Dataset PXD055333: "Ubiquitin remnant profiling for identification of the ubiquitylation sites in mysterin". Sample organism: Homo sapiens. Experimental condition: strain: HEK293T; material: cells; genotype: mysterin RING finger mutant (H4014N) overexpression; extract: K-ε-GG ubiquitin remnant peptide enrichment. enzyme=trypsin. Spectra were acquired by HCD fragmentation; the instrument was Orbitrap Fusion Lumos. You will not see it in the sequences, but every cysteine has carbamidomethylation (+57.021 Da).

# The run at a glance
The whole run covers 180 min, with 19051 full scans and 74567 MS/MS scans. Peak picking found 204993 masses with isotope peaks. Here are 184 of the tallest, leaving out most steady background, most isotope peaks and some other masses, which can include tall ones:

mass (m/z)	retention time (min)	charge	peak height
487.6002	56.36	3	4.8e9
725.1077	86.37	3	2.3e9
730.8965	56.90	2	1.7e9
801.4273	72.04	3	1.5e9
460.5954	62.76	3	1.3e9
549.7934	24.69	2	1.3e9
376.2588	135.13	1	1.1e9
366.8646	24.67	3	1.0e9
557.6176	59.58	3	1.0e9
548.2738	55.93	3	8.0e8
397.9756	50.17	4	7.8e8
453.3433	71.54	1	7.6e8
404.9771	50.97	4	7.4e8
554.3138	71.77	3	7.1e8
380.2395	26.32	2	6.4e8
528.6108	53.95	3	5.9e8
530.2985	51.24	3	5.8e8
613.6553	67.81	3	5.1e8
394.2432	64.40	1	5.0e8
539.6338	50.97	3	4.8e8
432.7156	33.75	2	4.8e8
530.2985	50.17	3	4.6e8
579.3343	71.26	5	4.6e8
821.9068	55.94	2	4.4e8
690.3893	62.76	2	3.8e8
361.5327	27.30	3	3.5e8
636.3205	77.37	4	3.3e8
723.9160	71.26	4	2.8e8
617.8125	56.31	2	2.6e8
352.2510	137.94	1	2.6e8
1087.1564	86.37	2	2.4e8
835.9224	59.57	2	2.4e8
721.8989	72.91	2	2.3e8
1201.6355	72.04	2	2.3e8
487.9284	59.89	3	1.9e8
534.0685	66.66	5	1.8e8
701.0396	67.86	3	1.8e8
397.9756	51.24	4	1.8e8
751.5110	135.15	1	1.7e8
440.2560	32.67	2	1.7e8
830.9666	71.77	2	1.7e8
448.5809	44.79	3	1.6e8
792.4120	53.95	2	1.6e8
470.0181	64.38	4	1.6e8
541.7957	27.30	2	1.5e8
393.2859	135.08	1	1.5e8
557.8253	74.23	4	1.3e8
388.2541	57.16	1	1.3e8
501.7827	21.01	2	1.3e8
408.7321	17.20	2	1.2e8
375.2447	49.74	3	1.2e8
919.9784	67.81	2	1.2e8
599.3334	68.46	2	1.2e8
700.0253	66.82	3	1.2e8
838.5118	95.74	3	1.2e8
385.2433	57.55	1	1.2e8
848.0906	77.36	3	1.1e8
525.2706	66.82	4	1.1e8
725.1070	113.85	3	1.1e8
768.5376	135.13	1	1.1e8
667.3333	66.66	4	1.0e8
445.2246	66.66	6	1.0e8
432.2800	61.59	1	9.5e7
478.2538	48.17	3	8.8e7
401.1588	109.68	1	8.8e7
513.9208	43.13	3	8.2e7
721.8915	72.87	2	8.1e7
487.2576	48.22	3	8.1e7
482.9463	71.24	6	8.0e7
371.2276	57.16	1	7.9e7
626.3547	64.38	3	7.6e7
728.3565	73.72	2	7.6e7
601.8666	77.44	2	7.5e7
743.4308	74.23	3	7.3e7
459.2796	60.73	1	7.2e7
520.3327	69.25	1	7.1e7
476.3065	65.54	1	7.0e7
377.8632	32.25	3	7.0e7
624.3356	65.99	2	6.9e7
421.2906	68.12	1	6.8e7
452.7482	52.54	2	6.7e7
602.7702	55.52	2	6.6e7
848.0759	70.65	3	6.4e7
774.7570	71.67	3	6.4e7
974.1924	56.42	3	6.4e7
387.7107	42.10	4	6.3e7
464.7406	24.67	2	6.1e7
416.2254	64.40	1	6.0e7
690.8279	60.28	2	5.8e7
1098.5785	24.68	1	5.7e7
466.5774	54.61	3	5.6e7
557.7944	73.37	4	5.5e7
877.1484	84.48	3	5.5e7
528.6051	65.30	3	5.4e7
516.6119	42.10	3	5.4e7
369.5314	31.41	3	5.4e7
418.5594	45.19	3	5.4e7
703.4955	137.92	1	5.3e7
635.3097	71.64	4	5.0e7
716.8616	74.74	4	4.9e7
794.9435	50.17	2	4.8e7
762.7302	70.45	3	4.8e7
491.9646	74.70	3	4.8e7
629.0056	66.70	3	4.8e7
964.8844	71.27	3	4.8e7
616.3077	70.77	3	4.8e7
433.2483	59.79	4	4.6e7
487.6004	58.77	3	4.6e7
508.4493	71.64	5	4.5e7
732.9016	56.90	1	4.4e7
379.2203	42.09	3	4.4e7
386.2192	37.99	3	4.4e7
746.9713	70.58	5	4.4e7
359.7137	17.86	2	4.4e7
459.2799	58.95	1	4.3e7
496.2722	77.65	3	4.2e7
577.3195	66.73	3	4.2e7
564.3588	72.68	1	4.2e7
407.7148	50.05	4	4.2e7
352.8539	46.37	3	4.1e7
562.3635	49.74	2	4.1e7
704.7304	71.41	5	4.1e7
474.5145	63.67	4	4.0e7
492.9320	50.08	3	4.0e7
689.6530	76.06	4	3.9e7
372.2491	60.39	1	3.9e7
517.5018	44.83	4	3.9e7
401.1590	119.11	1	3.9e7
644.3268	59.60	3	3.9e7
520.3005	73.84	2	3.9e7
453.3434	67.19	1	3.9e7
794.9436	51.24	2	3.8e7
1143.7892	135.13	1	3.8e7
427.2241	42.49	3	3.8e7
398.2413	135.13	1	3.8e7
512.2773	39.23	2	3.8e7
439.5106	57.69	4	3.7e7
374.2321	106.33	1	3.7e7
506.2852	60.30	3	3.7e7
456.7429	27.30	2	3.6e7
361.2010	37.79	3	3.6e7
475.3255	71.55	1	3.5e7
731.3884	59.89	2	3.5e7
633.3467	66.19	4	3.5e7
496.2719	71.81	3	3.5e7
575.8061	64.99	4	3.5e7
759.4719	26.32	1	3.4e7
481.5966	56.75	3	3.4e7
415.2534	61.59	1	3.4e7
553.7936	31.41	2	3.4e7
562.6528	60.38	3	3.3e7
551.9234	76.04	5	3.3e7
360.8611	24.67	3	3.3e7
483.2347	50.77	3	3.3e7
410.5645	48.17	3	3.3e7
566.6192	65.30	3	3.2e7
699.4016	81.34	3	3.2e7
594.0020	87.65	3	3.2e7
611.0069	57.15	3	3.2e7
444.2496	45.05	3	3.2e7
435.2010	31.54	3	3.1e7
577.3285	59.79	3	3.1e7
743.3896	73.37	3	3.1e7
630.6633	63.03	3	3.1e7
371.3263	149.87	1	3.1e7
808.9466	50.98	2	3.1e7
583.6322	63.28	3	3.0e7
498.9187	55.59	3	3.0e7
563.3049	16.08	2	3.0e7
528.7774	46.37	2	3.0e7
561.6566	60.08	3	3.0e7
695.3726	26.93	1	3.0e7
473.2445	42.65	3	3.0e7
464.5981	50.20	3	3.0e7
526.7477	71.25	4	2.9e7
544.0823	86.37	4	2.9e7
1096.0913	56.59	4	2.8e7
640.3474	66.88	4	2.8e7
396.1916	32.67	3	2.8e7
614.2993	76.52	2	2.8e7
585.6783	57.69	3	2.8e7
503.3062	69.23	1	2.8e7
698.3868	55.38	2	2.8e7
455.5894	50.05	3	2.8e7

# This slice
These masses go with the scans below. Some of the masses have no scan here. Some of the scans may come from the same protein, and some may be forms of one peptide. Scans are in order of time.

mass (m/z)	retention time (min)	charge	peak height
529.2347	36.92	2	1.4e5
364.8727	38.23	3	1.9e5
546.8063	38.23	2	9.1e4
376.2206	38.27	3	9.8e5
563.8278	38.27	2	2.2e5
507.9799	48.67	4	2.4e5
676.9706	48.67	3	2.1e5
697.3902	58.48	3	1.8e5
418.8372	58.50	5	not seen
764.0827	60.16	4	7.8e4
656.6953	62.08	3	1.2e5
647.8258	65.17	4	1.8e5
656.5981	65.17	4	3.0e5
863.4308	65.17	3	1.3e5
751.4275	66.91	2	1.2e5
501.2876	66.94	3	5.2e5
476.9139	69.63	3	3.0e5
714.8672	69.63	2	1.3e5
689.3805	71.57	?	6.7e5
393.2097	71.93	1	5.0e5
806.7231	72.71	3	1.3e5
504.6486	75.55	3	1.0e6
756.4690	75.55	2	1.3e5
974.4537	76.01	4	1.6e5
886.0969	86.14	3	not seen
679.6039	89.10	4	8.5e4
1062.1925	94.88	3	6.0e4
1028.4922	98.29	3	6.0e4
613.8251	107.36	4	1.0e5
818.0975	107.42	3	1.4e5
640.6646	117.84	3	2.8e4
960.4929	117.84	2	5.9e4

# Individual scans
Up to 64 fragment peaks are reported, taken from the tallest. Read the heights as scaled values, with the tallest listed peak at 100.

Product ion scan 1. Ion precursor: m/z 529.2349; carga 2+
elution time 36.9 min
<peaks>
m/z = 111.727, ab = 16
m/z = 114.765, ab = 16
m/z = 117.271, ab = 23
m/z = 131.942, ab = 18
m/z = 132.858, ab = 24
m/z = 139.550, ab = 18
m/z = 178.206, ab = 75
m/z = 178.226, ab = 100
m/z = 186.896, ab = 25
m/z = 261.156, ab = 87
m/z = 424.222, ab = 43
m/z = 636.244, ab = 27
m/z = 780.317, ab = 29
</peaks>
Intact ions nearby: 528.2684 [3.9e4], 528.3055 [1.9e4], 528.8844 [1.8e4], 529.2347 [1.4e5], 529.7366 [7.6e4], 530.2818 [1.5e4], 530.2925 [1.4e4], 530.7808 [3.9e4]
Putative IDs:
* EKSCEYNK: 30%
Marked peaks: 261.156: y2, 424.222: y3

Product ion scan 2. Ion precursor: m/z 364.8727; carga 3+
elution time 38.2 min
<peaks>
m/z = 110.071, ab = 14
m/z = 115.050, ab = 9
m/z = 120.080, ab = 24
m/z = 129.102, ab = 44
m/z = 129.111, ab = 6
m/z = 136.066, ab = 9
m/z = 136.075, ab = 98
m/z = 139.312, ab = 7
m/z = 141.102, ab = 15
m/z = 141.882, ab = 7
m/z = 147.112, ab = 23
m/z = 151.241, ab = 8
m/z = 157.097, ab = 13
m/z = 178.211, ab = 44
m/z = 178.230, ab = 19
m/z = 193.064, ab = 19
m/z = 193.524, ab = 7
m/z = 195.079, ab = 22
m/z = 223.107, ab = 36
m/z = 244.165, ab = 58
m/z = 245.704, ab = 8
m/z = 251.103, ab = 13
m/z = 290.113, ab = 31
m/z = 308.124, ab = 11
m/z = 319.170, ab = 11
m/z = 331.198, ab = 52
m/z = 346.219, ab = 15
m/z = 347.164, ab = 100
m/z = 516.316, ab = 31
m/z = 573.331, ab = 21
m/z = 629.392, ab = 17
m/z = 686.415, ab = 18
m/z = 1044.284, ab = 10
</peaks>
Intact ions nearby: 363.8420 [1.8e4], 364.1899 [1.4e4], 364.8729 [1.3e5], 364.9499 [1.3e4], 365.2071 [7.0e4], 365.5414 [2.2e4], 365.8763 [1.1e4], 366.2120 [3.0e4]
Putative IDs:
* VGSYLK(+114.04)SPK: 99%
Marked peaks: 136.075: imm. Y, 244.165: y2, 331.198: y3, 129.102: a2, 290.113: int. GSY-H2O, 147.112: y1, 573.331: y4, 686.415: y5, 157.097: b2, 308.124: int. GSY

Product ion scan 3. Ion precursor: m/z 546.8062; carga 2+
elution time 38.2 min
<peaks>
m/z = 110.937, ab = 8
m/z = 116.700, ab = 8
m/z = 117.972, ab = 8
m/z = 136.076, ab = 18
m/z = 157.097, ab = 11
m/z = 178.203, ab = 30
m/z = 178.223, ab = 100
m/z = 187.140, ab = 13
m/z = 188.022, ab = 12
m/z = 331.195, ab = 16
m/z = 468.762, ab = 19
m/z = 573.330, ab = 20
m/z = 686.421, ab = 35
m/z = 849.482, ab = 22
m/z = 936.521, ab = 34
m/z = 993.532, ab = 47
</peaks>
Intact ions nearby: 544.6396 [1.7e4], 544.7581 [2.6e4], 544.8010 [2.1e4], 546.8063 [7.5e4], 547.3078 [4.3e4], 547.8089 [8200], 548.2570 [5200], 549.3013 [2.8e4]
Same neutral mass as scan 2, in a different charge state and at about the same time. Shared peaks include scan 2's b2, y3, y4 and y5.
Putative IDs:
* VGSYLK(+114.04)SPK: 90%
* VGSYLKSPK(+114.04): 10%
Positional isomers that this scan does not fully resolve.
Marked peaks, taking the likeliest candidate: 993.532: y8, 686.421: y5, 936.521: y7, 849.482: y6, 573.330: y4, 468.762: y7(2+), 136.076: imm. Y, 331.195: y3, 157.097: b2

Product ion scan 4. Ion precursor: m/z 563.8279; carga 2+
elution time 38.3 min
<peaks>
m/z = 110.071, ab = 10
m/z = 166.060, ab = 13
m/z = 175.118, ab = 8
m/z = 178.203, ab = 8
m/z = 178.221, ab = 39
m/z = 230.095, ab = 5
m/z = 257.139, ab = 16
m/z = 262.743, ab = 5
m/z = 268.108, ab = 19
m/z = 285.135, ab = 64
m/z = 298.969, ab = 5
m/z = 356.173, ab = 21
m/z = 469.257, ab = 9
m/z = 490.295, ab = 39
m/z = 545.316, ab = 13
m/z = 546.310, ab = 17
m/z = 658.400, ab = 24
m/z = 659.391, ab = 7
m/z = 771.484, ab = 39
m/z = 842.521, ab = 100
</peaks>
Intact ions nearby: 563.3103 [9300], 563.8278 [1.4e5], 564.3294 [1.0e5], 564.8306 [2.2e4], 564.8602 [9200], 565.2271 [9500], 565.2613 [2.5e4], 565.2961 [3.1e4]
Putative IDs:
* FHALIQK(+114.04)R: 99%
Marked peaks: 842.521: y6, 285.135: b2, 771.484: y5, 490.295: y7(2+), 658.400: y4, 356.173: b3, 257.139: a2, 545.316: y3, 110.071: imm. H, 469.257: b4, 175.118: y1

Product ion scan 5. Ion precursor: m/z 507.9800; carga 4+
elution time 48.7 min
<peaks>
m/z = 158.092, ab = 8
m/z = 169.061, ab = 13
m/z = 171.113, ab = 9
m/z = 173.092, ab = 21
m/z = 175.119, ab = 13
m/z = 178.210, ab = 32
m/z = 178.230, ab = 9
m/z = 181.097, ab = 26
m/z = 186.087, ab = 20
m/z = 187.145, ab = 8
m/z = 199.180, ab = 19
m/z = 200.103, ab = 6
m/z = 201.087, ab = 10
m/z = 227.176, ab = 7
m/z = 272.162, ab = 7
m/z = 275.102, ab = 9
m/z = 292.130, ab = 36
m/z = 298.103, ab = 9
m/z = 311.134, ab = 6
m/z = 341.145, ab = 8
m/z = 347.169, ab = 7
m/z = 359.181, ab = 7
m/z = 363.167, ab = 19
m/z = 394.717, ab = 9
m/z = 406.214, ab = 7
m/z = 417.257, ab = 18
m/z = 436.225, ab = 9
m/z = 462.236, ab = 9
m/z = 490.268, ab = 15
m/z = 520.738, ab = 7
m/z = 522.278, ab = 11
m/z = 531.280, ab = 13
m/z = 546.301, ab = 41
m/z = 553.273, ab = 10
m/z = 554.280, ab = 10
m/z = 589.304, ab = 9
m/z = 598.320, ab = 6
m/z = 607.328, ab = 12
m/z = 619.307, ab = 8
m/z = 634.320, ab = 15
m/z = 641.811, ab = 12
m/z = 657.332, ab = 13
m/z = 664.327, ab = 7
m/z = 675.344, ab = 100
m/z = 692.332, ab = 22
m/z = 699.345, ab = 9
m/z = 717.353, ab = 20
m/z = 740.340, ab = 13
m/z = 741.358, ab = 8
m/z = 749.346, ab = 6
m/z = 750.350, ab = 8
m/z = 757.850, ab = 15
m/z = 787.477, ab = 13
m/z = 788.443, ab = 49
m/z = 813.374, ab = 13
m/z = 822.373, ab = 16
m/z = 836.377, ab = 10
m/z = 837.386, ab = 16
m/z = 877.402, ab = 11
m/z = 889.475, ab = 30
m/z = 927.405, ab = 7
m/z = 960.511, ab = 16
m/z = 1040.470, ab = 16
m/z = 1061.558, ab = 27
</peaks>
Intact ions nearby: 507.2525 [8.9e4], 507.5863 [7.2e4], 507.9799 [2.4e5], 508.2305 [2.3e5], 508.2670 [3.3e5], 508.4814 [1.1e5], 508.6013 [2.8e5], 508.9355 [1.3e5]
Putative IDs:
* ANAEEMTK(+114.04)YHSDDYIK: 98%
Marked peaks: 692.332: y10(2+), 186.087: b2, 1040.470: y8, 822.373: y12(2+), 757.850: y11(2+), 813.374: y12-H2O(2+), 740.340: y6, 169.061: b2-NH3, 641.811: y9(2+), 877.402: y7, 158.092: a2, 520.738: y8(2+), 749.346: y11-NH3(2+)

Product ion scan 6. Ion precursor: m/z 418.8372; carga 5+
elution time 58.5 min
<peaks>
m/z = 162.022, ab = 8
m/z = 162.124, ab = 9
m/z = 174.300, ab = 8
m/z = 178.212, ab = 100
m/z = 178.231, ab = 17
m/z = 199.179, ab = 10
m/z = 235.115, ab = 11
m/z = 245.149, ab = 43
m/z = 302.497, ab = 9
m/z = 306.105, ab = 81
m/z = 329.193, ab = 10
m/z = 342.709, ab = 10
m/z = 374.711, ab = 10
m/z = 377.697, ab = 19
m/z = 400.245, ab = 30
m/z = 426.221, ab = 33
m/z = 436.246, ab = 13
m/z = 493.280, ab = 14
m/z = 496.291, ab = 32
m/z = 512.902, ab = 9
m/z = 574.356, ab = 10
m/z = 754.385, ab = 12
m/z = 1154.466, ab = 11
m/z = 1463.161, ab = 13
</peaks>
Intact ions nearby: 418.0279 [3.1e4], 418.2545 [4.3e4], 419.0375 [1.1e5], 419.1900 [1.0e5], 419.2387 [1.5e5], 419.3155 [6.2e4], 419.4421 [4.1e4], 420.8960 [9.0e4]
Putative IDs:
* LLHK(+114.04)YPFILPHQQVDK: 60%
Marked peaks: 426.221: y7(2+), 377.697: y6(2+), 754.385: y6, 199.179: a2

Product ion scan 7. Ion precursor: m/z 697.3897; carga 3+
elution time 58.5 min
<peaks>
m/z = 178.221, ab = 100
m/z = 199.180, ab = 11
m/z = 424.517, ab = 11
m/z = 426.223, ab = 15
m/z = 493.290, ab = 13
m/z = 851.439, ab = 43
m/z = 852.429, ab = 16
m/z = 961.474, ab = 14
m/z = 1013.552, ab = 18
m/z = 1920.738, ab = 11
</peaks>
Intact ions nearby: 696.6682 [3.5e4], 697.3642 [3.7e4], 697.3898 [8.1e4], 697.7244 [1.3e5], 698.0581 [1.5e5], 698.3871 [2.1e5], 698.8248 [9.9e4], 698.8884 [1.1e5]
Putative IDs:
* LLHK(+114.04)YPFILPHQQVDK: 60%
Marked peaks: 851.439: y7, 1013.552: b7, 426.223: y7(2+), 493.290: int. LHK(+114.04), 199.180: a2

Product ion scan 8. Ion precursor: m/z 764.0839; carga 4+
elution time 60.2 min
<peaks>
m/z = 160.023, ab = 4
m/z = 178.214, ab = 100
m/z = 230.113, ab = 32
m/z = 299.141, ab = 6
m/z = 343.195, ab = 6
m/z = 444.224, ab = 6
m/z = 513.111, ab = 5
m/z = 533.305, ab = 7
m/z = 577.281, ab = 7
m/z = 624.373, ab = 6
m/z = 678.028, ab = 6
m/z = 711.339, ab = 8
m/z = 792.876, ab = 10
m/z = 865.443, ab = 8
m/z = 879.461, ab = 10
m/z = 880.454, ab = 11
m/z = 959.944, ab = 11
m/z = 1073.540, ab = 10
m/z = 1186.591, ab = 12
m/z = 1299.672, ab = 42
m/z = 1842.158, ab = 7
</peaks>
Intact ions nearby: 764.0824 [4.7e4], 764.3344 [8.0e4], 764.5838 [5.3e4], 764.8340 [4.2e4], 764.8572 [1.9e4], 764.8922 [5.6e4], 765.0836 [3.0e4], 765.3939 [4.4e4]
Putative IDs:
* VCYYYDGDVGNYYYGQGHPMK(+114.04)PHR: 60%
Marked peaks: 959.944: y15(2+), 879.461: y6, 1073.540: y8, 792.876: y12(2+), 711.339: y11(2+)

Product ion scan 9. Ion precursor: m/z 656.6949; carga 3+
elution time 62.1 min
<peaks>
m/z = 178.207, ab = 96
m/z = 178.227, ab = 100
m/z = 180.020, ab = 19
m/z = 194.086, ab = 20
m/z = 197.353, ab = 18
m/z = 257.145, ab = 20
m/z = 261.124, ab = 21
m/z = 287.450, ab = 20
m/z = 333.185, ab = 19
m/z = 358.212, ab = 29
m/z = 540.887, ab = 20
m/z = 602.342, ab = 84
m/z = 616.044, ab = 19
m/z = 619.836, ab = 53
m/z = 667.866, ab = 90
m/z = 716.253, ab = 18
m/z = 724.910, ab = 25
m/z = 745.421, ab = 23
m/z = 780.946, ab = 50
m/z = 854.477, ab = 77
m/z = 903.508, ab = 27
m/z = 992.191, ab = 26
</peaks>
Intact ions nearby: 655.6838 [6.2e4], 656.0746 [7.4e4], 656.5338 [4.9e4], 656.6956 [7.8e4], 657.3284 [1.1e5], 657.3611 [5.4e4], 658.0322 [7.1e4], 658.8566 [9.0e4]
Putative IDs:
* YPFILPHQQVDK(+114.04)GAIK: 75%
* YPFILPHQQVDKGAIK(+114.04): 15%
Positional isomers that this scan does not fully resolve.
Marked peaks, taking the likeliest candidate: 667.866: y11(2+), 602.342: y15(3+), 854.477: y14(2+), 780.946: y13(2+), 358.212: int. PFI, 745.421: y6, 261.124: b2

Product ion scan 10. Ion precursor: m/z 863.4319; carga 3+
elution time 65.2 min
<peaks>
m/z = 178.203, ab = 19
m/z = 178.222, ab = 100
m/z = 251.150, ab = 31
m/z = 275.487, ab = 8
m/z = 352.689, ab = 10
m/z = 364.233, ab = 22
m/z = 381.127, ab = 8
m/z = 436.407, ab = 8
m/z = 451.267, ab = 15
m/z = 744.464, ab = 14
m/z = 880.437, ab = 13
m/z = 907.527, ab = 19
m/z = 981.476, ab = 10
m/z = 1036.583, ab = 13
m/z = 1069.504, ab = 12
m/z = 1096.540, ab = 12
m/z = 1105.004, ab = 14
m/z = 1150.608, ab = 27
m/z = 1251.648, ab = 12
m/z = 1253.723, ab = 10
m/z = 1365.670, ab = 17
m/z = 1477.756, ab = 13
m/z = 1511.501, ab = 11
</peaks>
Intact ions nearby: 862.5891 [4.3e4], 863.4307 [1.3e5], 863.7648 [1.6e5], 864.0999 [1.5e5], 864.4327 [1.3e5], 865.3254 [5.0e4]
Putative IDs:
* LHISPSNMTNQNTNEYLEK(+114.04)IK: 98%
Marked peaks: 251.150: b2, 1150.608: y8, 364.233: b3, 907.527: y6, 451.267: b4, 744.464: y5, 880.437: b8, 1036.583: y7, 1251.648: y9, 1069.504: y17(2+), 981.476: b9

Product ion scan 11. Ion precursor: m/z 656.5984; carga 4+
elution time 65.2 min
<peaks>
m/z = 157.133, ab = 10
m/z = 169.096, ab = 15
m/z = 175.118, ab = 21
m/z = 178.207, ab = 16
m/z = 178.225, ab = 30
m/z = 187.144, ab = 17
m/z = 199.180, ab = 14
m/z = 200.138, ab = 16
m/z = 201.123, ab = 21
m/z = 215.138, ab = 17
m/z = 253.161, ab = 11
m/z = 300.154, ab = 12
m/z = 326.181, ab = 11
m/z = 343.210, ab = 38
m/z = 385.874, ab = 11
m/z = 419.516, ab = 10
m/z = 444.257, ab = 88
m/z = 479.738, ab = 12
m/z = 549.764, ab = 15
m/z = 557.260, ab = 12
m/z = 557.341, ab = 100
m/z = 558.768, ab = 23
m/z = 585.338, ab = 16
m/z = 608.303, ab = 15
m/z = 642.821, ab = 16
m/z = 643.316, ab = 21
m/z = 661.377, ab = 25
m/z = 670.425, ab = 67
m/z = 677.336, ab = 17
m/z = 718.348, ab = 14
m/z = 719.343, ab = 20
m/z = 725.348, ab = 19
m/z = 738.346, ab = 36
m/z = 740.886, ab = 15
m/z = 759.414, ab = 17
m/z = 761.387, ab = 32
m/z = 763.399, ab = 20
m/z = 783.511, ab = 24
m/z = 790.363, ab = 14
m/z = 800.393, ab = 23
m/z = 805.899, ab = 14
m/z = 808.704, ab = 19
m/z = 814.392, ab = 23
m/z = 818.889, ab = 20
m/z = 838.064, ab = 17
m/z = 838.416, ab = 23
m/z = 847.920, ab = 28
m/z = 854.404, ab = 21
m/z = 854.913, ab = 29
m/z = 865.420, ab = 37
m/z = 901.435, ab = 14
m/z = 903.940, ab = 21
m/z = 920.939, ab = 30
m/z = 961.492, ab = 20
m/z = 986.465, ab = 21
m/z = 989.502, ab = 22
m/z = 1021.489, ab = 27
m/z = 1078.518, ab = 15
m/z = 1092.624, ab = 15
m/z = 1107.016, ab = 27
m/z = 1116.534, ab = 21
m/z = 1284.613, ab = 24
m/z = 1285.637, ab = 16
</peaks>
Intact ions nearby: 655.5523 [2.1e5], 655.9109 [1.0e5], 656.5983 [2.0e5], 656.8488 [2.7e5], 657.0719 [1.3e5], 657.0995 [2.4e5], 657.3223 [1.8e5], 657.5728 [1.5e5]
Putative IDs:
* GDKADK(+114.04)ASASAPAPASATEILLTPAR: 50%
* GDK(+114.04)ADKASASAPAPASATEILLTPAR: 40%
Positional isomers that this scan does not fully resolve.
Marked peaks, taking the likeliest candidate: 557.341: y5, 444.257: y4, 670.425: y6, 343.210: y3, 920.939: b19(2+), 661.377: y13-H2O(2+), 783.511: y7, 1284.613: b13, 558.768: b11(2+), 800.393: b7, 175.118: y1, 1116.534: b11, 642.821: b13(2+), 549.764: b11-H2O(2+), 718.348: b15-NH3(2+), 805.899: b17(2+), 479.738: b9(2+), 557.260: int. PASATE, 326.181: y3-NH3

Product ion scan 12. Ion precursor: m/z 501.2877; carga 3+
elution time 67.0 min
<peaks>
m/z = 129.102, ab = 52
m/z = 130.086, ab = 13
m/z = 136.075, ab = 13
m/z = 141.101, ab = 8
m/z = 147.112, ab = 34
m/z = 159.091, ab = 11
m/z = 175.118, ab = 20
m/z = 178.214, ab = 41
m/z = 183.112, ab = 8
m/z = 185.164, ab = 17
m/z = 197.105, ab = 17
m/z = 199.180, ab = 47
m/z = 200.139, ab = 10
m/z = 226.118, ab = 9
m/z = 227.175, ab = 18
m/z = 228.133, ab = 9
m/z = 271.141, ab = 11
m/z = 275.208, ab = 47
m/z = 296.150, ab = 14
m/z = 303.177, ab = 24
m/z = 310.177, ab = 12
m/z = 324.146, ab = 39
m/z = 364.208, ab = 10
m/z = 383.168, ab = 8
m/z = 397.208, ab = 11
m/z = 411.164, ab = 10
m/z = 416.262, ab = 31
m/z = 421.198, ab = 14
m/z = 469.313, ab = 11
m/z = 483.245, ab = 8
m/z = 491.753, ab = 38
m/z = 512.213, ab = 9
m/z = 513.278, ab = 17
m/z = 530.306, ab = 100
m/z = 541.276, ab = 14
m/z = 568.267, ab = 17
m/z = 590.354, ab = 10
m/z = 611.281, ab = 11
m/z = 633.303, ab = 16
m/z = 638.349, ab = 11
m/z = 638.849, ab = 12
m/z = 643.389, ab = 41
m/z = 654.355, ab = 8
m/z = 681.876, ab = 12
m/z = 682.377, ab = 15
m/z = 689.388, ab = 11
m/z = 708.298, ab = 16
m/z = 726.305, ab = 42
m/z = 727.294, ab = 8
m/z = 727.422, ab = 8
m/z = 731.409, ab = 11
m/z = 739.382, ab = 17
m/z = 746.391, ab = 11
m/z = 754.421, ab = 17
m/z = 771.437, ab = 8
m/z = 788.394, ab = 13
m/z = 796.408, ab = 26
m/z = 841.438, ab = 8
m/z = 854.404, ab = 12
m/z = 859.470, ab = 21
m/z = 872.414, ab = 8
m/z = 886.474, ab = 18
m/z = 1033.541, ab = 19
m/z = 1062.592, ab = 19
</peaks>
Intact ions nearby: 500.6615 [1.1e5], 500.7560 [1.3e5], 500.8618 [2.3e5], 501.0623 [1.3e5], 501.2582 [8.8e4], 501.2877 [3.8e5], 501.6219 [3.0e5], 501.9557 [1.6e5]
Putative IDs:
* LLK(+114.04)FDQLNIQR: 99%
Marked peaks: 530.306: y4, 199.180: a2, 643.389: y5, 416.262: y3, 303.177: y2, 859.470: b6, 175.118: y1, 1033.541: y8, 227.175: b2, 886.474: y7, 513.278: y4-NH3, 754.421: y6-NH3, 633.303: int. K(+114.04)FDQ, 638.849: y9(2+) M+1, 469.313: b3, 731.409: b5, 638.349: y9(2+)

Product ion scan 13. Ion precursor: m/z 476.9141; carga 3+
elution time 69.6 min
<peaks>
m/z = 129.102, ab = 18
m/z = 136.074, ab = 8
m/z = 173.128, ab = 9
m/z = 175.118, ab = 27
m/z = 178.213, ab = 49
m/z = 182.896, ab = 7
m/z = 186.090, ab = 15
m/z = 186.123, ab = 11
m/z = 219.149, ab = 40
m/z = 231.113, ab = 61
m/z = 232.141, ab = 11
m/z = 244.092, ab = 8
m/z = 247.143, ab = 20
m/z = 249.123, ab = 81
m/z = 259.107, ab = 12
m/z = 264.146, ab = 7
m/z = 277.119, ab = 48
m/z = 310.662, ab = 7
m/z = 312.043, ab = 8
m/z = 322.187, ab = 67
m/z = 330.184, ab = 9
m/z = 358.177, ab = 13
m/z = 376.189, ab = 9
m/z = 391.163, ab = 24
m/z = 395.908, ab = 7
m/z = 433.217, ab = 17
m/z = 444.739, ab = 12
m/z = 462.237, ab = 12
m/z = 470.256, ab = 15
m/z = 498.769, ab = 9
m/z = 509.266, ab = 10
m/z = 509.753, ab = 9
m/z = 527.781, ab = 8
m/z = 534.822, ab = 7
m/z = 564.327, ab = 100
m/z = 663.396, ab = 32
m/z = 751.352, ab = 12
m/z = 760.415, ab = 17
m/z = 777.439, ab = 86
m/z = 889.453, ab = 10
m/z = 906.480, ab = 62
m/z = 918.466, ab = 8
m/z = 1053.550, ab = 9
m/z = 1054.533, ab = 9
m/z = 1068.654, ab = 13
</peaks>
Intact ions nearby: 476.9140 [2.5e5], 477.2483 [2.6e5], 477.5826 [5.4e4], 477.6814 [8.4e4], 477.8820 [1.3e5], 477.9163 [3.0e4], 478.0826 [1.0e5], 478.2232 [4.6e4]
Putative IDs:
* EFVFENVK(+114.04)FR: 99%
Marked peaks: 564.327: y3, 777.439: y5, 249.123: a2, 322.187: y2, 906.480: y6, 277.119: b2, 219.149: int. FV-CO, 663.396: y4, 175.118: y1, 391.163: int. FEN, 247.143: int. FV, 760.415: y5-NH3, 358.177: b3-H2O, 259.107: b2-H2O, 444.739: y6-H2O(2+), 889.453: y6-NH3, 1053.550: y7, 376.189: b3, 244.092: int. EN

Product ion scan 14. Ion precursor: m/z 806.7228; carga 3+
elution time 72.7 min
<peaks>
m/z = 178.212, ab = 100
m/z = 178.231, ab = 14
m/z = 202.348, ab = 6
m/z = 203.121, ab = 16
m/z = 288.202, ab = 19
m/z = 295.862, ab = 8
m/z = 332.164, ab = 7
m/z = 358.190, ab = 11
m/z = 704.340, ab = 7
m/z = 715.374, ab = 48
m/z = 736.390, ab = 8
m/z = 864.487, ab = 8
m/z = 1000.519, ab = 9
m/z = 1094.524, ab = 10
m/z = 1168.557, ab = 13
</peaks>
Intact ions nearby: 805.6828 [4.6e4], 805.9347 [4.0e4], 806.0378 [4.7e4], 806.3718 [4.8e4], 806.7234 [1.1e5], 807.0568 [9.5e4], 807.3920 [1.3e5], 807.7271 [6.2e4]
Putative IDs:
* VMTVSFHK(+114.04)YGEYFPGTGDLR: 60%
Marked peaks: 715.374: y7, 288.202: y2, 203.121: a2, 358.190: y7(2+), 1094.524: y18(2+), 332.164: b3

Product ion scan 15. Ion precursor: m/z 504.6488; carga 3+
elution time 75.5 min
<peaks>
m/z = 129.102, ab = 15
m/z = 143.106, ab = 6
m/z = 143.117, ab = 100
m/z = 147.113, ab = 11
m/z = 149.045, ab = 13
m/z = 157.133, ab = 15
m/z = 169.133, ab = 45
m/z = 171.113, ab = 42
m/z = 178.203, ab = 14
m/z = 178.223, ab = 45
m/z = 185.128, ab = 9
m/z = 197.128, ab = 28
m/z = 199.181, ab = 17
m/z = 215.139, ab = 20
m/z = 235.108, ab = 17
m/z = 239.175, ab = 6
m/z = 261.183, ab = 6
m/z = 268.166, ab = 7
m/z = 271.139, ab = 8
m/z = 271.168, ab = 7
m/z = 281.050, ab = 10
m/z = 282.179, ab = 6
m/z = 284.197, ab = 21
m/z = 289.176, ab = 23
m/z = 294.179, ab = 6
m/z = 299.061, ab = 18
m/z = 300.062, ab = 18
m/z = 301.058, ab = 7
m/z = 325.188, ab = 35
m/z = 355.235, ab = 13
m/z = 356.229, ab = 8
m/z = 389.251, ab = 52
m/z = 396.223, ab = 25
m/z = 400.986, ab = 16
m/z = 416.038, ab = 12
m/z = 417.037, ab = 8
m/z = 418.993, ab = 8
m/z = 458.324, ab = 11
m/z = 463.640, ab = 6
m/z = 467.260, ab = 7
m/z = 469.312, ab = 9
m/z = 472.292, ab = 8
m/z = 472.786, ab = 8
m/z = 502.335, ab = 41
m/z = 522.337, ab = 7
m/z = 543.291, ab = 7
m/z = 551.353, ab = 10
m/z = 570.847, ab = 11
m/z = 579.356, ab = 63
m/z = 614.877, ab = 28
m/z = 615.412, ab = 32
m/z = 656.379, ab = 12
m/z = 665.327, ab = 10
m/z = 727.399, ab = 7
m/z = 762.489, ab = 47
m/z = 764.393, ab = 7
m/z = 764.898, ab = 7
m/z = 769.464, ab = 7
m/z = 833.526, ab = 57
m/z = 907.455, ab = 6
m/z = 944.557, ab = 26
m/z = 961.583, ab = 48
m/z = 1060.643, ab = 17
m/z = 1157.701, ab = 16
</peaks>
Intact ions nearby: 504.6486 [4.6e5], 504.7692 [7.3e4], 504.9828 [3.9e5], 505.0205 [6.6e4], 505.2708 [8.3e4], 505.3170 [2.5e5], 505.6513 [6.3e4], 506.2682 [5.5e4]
Putative IDs:
* AVIAPVQAFLLK(+114.04)K: 99%
Marked peaks: 143.117: a2, 579.356: y9(2+), 833.526: y6, 389.251: y2, 961.583: y7, 762.489: y5, 169.133: int. PV-CO, 171.113: b2, 502.335: y3, 325.188: int. PVQ, 615.412: y4, 197.128: int. PV, 614.877: y10(2+), 944.557: y7-NH3, 396.223: int. APVQ, 284.197: b3, 1060.643: y8, 1157.701: y9, 157.133: int. IA-CO, 129.102: y1-H2O, 355.235: b4, 656.379: int. PVQAFL, 147.113: y1, 570.847: y9-NH3(2+), 551.353: b6, 185.128: int. IA, 469.312: int. LLK(+114.04), 356.229: int. LK(+114.04), 472.786: y7-NH3(2+), 268.166: int. APV, 543.291: int. PVQAF

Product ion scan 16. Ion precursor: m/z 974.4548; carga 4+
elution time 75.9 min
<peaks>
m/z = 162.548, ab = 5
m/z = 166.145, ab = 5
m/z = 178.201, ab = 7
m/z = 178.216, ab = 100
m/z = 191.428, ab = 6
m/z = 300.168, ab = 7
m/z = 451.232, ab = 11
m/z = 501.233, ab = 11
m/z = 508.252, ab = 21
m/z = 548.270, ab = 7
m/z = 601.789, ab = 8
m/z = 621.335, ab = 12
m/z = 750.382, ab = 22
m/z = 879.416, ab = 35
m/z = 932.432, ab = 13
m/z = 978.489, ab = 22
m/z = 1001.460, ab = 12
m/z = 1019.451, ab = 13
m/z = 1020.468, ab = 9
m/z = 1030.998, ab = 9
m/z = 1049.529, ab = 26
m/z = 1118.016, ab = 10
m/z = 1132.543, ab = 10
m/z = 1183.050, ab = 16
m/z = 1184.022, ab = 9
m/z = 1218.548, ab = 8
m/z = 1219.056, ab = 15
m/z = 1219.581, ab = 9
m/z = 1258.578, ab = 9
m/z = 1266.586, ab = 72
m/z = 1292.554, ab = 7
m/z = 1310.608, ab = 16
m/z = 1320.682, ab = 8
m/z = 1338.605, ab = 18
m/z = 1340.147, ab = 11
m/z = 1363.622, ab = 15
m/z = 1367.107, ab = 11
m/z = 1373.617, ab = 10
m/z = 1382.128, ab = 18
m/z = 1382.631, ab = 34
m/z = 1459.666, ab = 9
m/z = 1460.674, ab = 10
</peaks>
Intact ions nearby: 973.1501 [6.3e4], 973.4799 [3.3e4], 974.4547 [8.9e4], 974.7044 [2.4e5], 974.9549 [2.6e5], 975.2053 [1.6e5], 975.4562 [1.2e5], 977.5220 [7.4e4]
Putative IDs:
* GK(+114.04)TTEETASISGSPAESSCQVEHSSALAVEELGFER: 99%
Marked peaks: 1266.586: y23(2+), 879.416: y7, 1382.631: y26(2+) M+1, 1049.529: y9, 978.489: y8, 750.382: y6, 508.252: y4, 1338.605: y25(2+), 1382.128: y26(2+), 1363.622: b13, 932.432: b8, 1019.451: b9, 1001.460: b9-H2O, 621.335: y5, 451.232: y3, 1367.107: b26(2+), 501.233: b9-H2O(2+), 1118.016: y20(2+), 1460.674: b14, 1132.543: b10, 1373.617: y26-NH3(2+), 1258.578: b12-H2O, 1030.998: y18(2+), 1219.581: b11, 1320.682: y12, 601.789: b11-NH3(2+), 300.168: b2

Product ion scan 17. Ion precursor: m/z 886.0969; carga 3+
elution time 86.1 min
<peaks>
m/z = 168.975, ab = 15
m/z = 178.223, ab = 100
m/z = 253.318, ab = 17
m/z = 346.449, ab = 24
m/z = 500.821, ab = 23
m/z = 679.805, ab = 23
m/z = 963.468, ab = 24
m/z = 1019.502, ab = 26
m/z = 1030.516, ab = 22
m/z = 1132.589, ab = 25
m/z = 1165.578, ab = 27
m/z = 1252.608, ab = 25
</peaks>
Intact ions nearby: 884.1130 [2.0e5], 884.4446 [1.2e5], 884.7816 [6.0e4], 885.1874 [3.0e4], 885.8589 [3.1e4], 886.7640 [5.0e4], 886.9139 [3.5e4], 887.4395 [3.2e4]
Putative IDs:
* ELM(+15.99)ELVWGTK(+114.04)SSPGLSDTIFCR: 60%
Marked peaks: 1165.578: y10, 1252.608: y11, 963.468: y16(2+)

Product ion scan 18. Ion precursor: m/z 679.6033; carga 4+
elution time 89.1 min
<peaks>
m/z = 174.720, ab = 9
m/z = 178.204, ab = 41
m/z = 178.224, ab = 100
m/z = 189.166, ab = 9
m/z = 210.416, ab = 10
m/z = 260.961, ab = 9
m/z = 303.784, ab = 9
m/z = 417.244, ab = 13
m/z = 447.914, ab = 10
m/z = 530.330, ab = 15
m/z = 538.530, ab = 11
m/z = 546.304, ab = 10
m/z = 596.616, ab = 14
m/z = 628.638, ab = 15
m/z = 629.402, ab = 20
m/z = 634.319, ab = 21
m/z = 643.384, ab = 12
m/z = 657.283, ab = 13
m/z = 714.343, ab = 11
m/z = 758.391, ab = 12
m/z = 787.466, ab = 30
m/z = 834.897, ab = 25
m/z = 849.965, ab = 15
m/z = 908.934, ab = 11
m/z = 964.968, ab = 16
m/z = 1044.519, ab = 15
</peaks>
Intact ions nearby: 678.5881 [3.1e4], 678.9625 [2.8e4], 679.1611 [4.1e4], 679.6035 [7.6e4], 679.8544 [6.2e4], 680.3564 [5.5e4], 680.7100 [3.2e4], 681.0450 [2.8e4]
Putative IDs:
* RFEIPDEEHCLK(+114.04)FLSAVLAAQK: 90%
Marked peaks: 787.466: y8, 834.897: b12(2+), 629.402: y6, 964.968: b14(2+), 530.330: y5, 417.244: y4, 657.283: b10(2+), 758.391: b6, 546.304: b4

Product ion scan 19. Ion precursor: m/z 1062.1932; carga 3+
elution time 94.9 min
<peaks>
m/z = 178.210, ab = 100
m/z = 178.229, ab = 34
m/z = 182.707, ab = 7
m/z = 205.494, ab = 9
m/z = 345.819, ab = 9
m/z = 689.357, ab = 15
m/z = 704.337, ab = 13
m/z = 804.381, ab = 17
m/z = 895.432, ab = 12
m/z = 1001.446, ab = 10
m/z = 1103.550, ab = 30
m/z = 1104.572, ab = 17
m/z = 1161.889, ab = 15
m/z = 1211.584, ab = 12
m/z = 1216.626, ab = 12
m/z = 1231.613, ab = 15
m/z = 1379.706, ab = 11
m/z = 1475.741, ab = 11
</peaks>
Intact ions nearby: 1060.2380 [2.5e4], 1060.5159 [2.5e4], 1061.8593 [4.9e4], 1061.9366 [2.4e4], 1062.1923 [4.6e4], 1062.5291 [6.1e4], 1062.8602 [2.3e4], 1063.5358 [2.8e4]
Putative IDs:
* QVYMSLPQGEK(+114.04)VQAMYIWIDGTGEGLR as its M+1 isotope: 60%
Marked peaks: 1103.550: y10, 804.381: y8, 689.357: y7, 1231.613: y21(2+), 704.337: b6-H2O, 1216.626: y11, 1379.706: y12

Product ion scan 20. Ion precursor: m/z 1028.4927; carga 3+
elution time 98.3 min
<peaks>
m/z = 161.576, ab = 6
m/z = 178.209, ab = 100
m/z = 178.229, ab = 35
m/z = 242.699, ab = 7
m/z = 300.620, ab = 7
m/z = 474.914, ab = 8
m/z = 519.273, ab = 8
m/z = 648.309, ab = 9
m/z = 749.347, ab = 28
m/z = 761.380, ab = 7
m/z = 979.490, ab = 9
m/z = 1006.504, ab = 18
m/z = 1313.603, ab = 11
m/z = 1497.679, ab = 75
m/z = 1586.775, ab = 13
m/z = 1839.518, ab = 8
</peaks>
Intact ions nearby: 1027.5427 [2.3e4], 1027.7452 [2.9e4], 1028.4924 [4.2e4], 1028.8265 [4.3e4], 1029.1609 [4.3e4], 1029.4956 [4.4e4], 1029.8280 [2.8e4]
Putative IDs:
* GK(+114.04)DYFLTISGNYLPSCFGTSLEALCR: 60%
Marked peaks: 1497.679: y13, 749.347: y13(2+), 1006.504: y9, 1586.775: b13, 1313.603: y11, 648.309: y5, 519.273: y4

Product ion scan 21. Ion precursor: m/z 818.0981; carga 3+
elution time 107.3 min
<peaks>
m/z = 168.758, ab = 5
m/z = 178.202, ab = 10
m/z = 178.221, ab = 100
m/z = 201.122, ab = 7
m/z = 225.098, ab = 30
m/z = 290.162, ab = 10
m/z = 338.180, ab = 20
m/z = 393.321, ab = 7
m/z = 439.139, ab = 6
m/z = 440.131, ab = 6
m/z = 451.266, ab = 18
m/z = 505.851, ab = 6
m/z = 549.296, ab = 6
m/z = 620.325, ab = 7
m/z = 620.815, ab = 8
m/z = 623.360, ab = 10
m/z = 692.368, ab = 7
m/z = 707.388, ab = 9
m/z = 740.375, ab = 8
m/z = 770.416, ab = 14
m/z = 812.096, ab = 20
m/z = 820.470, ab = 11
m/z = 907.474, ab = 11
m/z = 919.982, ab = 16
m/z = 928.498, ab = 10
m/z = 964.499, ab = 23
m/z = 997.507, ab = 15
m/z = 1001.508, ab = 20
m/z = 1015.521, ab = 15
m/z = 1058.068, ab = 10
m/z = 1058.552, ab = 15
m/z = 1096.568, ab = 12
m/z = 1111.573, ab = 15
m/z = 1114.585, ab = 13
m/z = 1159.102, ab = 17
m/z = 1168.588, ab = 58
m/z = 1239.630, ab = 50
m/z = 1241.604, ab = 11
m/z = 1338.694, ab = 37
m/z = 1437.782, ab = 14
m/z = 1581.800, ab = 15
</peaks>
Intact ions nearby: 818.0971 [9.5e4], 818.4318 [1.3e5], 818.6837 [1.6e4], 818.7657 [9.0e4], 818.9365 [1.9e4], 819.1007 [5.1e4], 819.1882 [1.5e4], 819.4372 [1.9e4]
Putative IDs:
* HSILYGSLGSVVAGFGHFLFTSR: 99%
Marked peaks: 1168.588: y10, 1239.630: y11, 1338.694: y12, 225.098: b2, 964.499: y8, 338.180: b3, 812.096: prec-H2O(3+), 1001.508: y19(2+), 451.266: b4, 919.982: y18(2+), 1581.800: y15, 1111.573: y9, 997.507: b10-H2O, 1015.521: b10, 1437.782: y13, 770.416: y6, 1114.585: b11, 1096.568: b11-H2O, 907.474: y7, 623.360: y5, 928.498: b9, 1058.068: y20(2+), 740.375: b7-H2O, 201.122: int. SI, 620.325: y11(2+)

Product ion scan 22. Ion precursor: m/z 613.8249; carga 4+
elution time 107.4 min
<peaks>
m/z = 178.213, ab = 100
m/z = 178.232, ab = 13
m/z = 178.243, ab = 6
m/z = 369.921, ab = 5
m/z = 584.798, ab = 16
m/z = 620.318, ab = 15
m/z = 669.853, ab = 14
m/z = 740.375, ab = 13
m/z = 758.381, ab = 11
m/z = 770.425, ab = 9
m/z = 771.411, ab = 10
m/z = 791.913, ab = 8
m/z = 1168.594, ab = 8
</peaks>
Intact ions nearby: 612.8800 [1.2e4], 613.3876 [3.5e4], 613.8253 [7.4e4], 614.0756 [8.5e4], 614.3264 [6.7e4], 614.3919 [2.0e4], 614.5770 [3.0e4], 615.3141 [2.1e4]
Same neutral mass as scan 21, in a different charge state and at about the same time. Recurring here: that scan's y6, y10 and y11(2+).
Putative IDs:
* HSILYGSLGSVVAGFGHFLFTSR: 60%
Marked peaks: 584.798: y10(2+), 620.318: y11(2+), 669.853: y12(2+), 740.375: b7-H2O, 758.381: b7, 770.425: y6, 1168.594: y10

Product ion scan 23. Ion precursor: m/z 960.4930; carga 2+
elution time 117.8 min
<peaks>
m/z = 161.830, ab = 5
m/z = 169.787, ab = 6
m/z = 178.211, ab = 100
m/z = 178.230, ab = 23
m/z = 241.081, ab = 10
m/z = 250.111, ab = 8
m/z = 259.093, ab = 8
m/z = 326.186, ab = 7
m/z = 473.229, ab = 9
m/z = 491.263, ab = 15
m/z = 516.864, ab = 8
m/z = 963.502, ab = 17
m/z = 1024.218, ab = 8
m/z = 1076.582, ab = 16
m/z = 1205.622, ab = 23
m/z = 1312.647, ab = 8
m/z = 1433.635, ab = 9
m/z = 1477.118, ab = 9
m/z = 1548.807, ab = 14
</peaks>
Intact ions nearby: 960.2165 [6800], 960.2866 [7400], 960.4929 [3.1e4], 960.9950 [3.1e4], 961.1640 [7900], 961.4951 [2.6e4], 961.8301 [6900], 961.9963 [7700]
Putative IDs:
* (+42.01)-SELTK(+114.04)ELMELVWGTK: 99%
Marked peaks: 1205.622: y10, 963.502: y8, 1076.582: y9, 491.263: y4, 1548.807: y12, 241.081: b2-H2O, 473.229: b4, 259.093: b2, 1312.647: b10-H2O

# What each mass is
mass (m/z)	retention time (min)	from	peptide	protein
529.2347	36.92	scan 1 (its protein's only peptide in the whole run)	EKSCEYNK (only a guess)	ZNF793, if the peptide is right (rests on one peptide)
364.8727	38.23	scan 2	VGSYLK(+114.04)SPK	MINDY3
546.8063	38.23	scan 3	VGSYLK(+114.04)SPK (site uncertain)	MINDY3
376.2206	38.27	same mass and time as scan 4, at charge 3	FHALIQK(+114.04)R	MINDY3
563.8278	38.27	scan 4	FHALIQK(+114.04)R	MINDY3
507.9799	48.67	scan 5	ANAEEMTK(+114.04)YHSDDYIK	HDAC1
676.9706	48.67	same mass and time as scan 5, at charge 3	ANAEEMTK(+114.04)YHSDDYIK	HDAC1
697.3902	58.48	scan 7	LLHK(+114.04)YPFILPHQQVDK (uncertain)	MCTS1 (or a close relative), if the peptide is right
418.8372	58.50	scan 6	LLHK(+114.04)YPFILPHQQVDK (uncertain)	MCTS1 (or a close relative), if the peptide is right
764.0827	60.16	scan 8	VCYYYDGDVGNYYYGQGHPMK(+114.04)PHR (uncertain)	HDAC1, if the peptide is right
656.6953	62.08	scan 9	YPFILPHQQVDK(+114.04)GAIK (site uncertain)	MCTS1 (or a close relative)
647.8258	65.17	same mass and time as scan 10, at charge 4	LHISPSNMTNQNTNEYLEK(+114.04)IK	HDAC1
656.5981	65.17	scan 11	GDKADK(+114.04)ASASAPAPASATEILLTPAR (site uncertain)	ITM2C
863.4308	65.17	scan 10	LHISPSNMTNQNTNEYLEK(+114.04)IK	HDAC1
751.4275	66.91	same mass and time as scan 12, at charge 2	LLK(+114.04)FDQLNIQR	OCRL
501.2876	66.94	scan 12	LLK(+114.04)FDQLNIQR	OCRL
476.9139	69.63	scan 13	EFVFENVK(+114.04)FR	OCRL
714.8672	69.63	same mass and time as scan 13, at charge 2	EFVFENVK(+114.04)FR	OCRL
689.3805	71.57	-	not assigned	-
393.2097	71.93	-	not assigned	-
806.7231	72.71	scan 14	VMTVSFHK(+114.04)YGEYFPGTGDLR (uncertain)	HDAC1 (or a close relative), if the peptide is right
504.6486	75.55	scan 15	AVIAPVQAFLLK(+114.04)K	MINDY3
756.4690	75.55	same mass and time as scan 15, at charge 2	AVIAPVQAFLLK(+114.04)K	MINDY3
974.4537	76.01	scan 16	GK(+114.04)TTEETASISGSPAESSCQVEHSSALAVEELGFER	MINDY3
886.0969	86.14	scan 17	ELM(+15.99)ELVWGTK(+114.04)SSPGLSDTIFCR (uncertain)	MINDY3, if the peptide is right
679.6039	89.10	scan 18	RFEIPDEEHCLK(+114.04)FLSAVLAAQK	OCRL
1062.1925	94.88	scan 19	QVYMSLPQGEK(+114.04)VQAMYIWIDGTGEGLR as its M+1 isotope (uncertain)	GLUL, if the peptide is right
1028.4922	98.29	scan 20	GK(+114.04)DYFLTISGNYLPSCFGTSLEALCR (uncertain)	OCRL, if the peptide is right
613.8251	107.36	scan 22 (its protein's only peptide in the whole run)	HSILYGSLGSVVAGFGHFLFTSR (uncertain)	COX20, if the peptide is right (rests on one peptide)
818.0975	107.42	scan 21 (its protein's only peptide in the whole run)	HSILYGSLGSVVAGFGHFLFTSR	COX20 (rests on one peptide)
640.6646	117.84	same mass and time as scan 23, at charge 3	(+42.01)-SELTK(+114.04)ELMELVWGTK	MINDY3
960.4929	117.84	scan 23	(+42.01)-SELTK(+114.04)ELMELVWGTK	MINDY3

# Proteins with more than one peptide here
- Scans 2, 3, 4, 15, 16 and 23: 5 peptides of Ubiquitin carboxyl-terminal hydrolase MINDY-3 (MINDY3, Q9H8M7). These scans cover residues 2-16, 52-64, 113-156 and 268-276 of its 445 residues. Scan 17 may belong here too.
- Scans 5 and 10: 2 peptides of Histone deacetylase 1 (HDAC1, Q13547). These scans cover residues 59-74 and 343-363 of its 482 residues. Scans 8 and 14 may belong here too.
- Scans 12, 13 and 18: 3 peptides of Inositol polyphosphate 5-phosphatase OCRL (OCRL, Q01968). These scans cover residues 95-116, 447-457 and 571-580 of its 901 residues. Scan 20 may belong here too.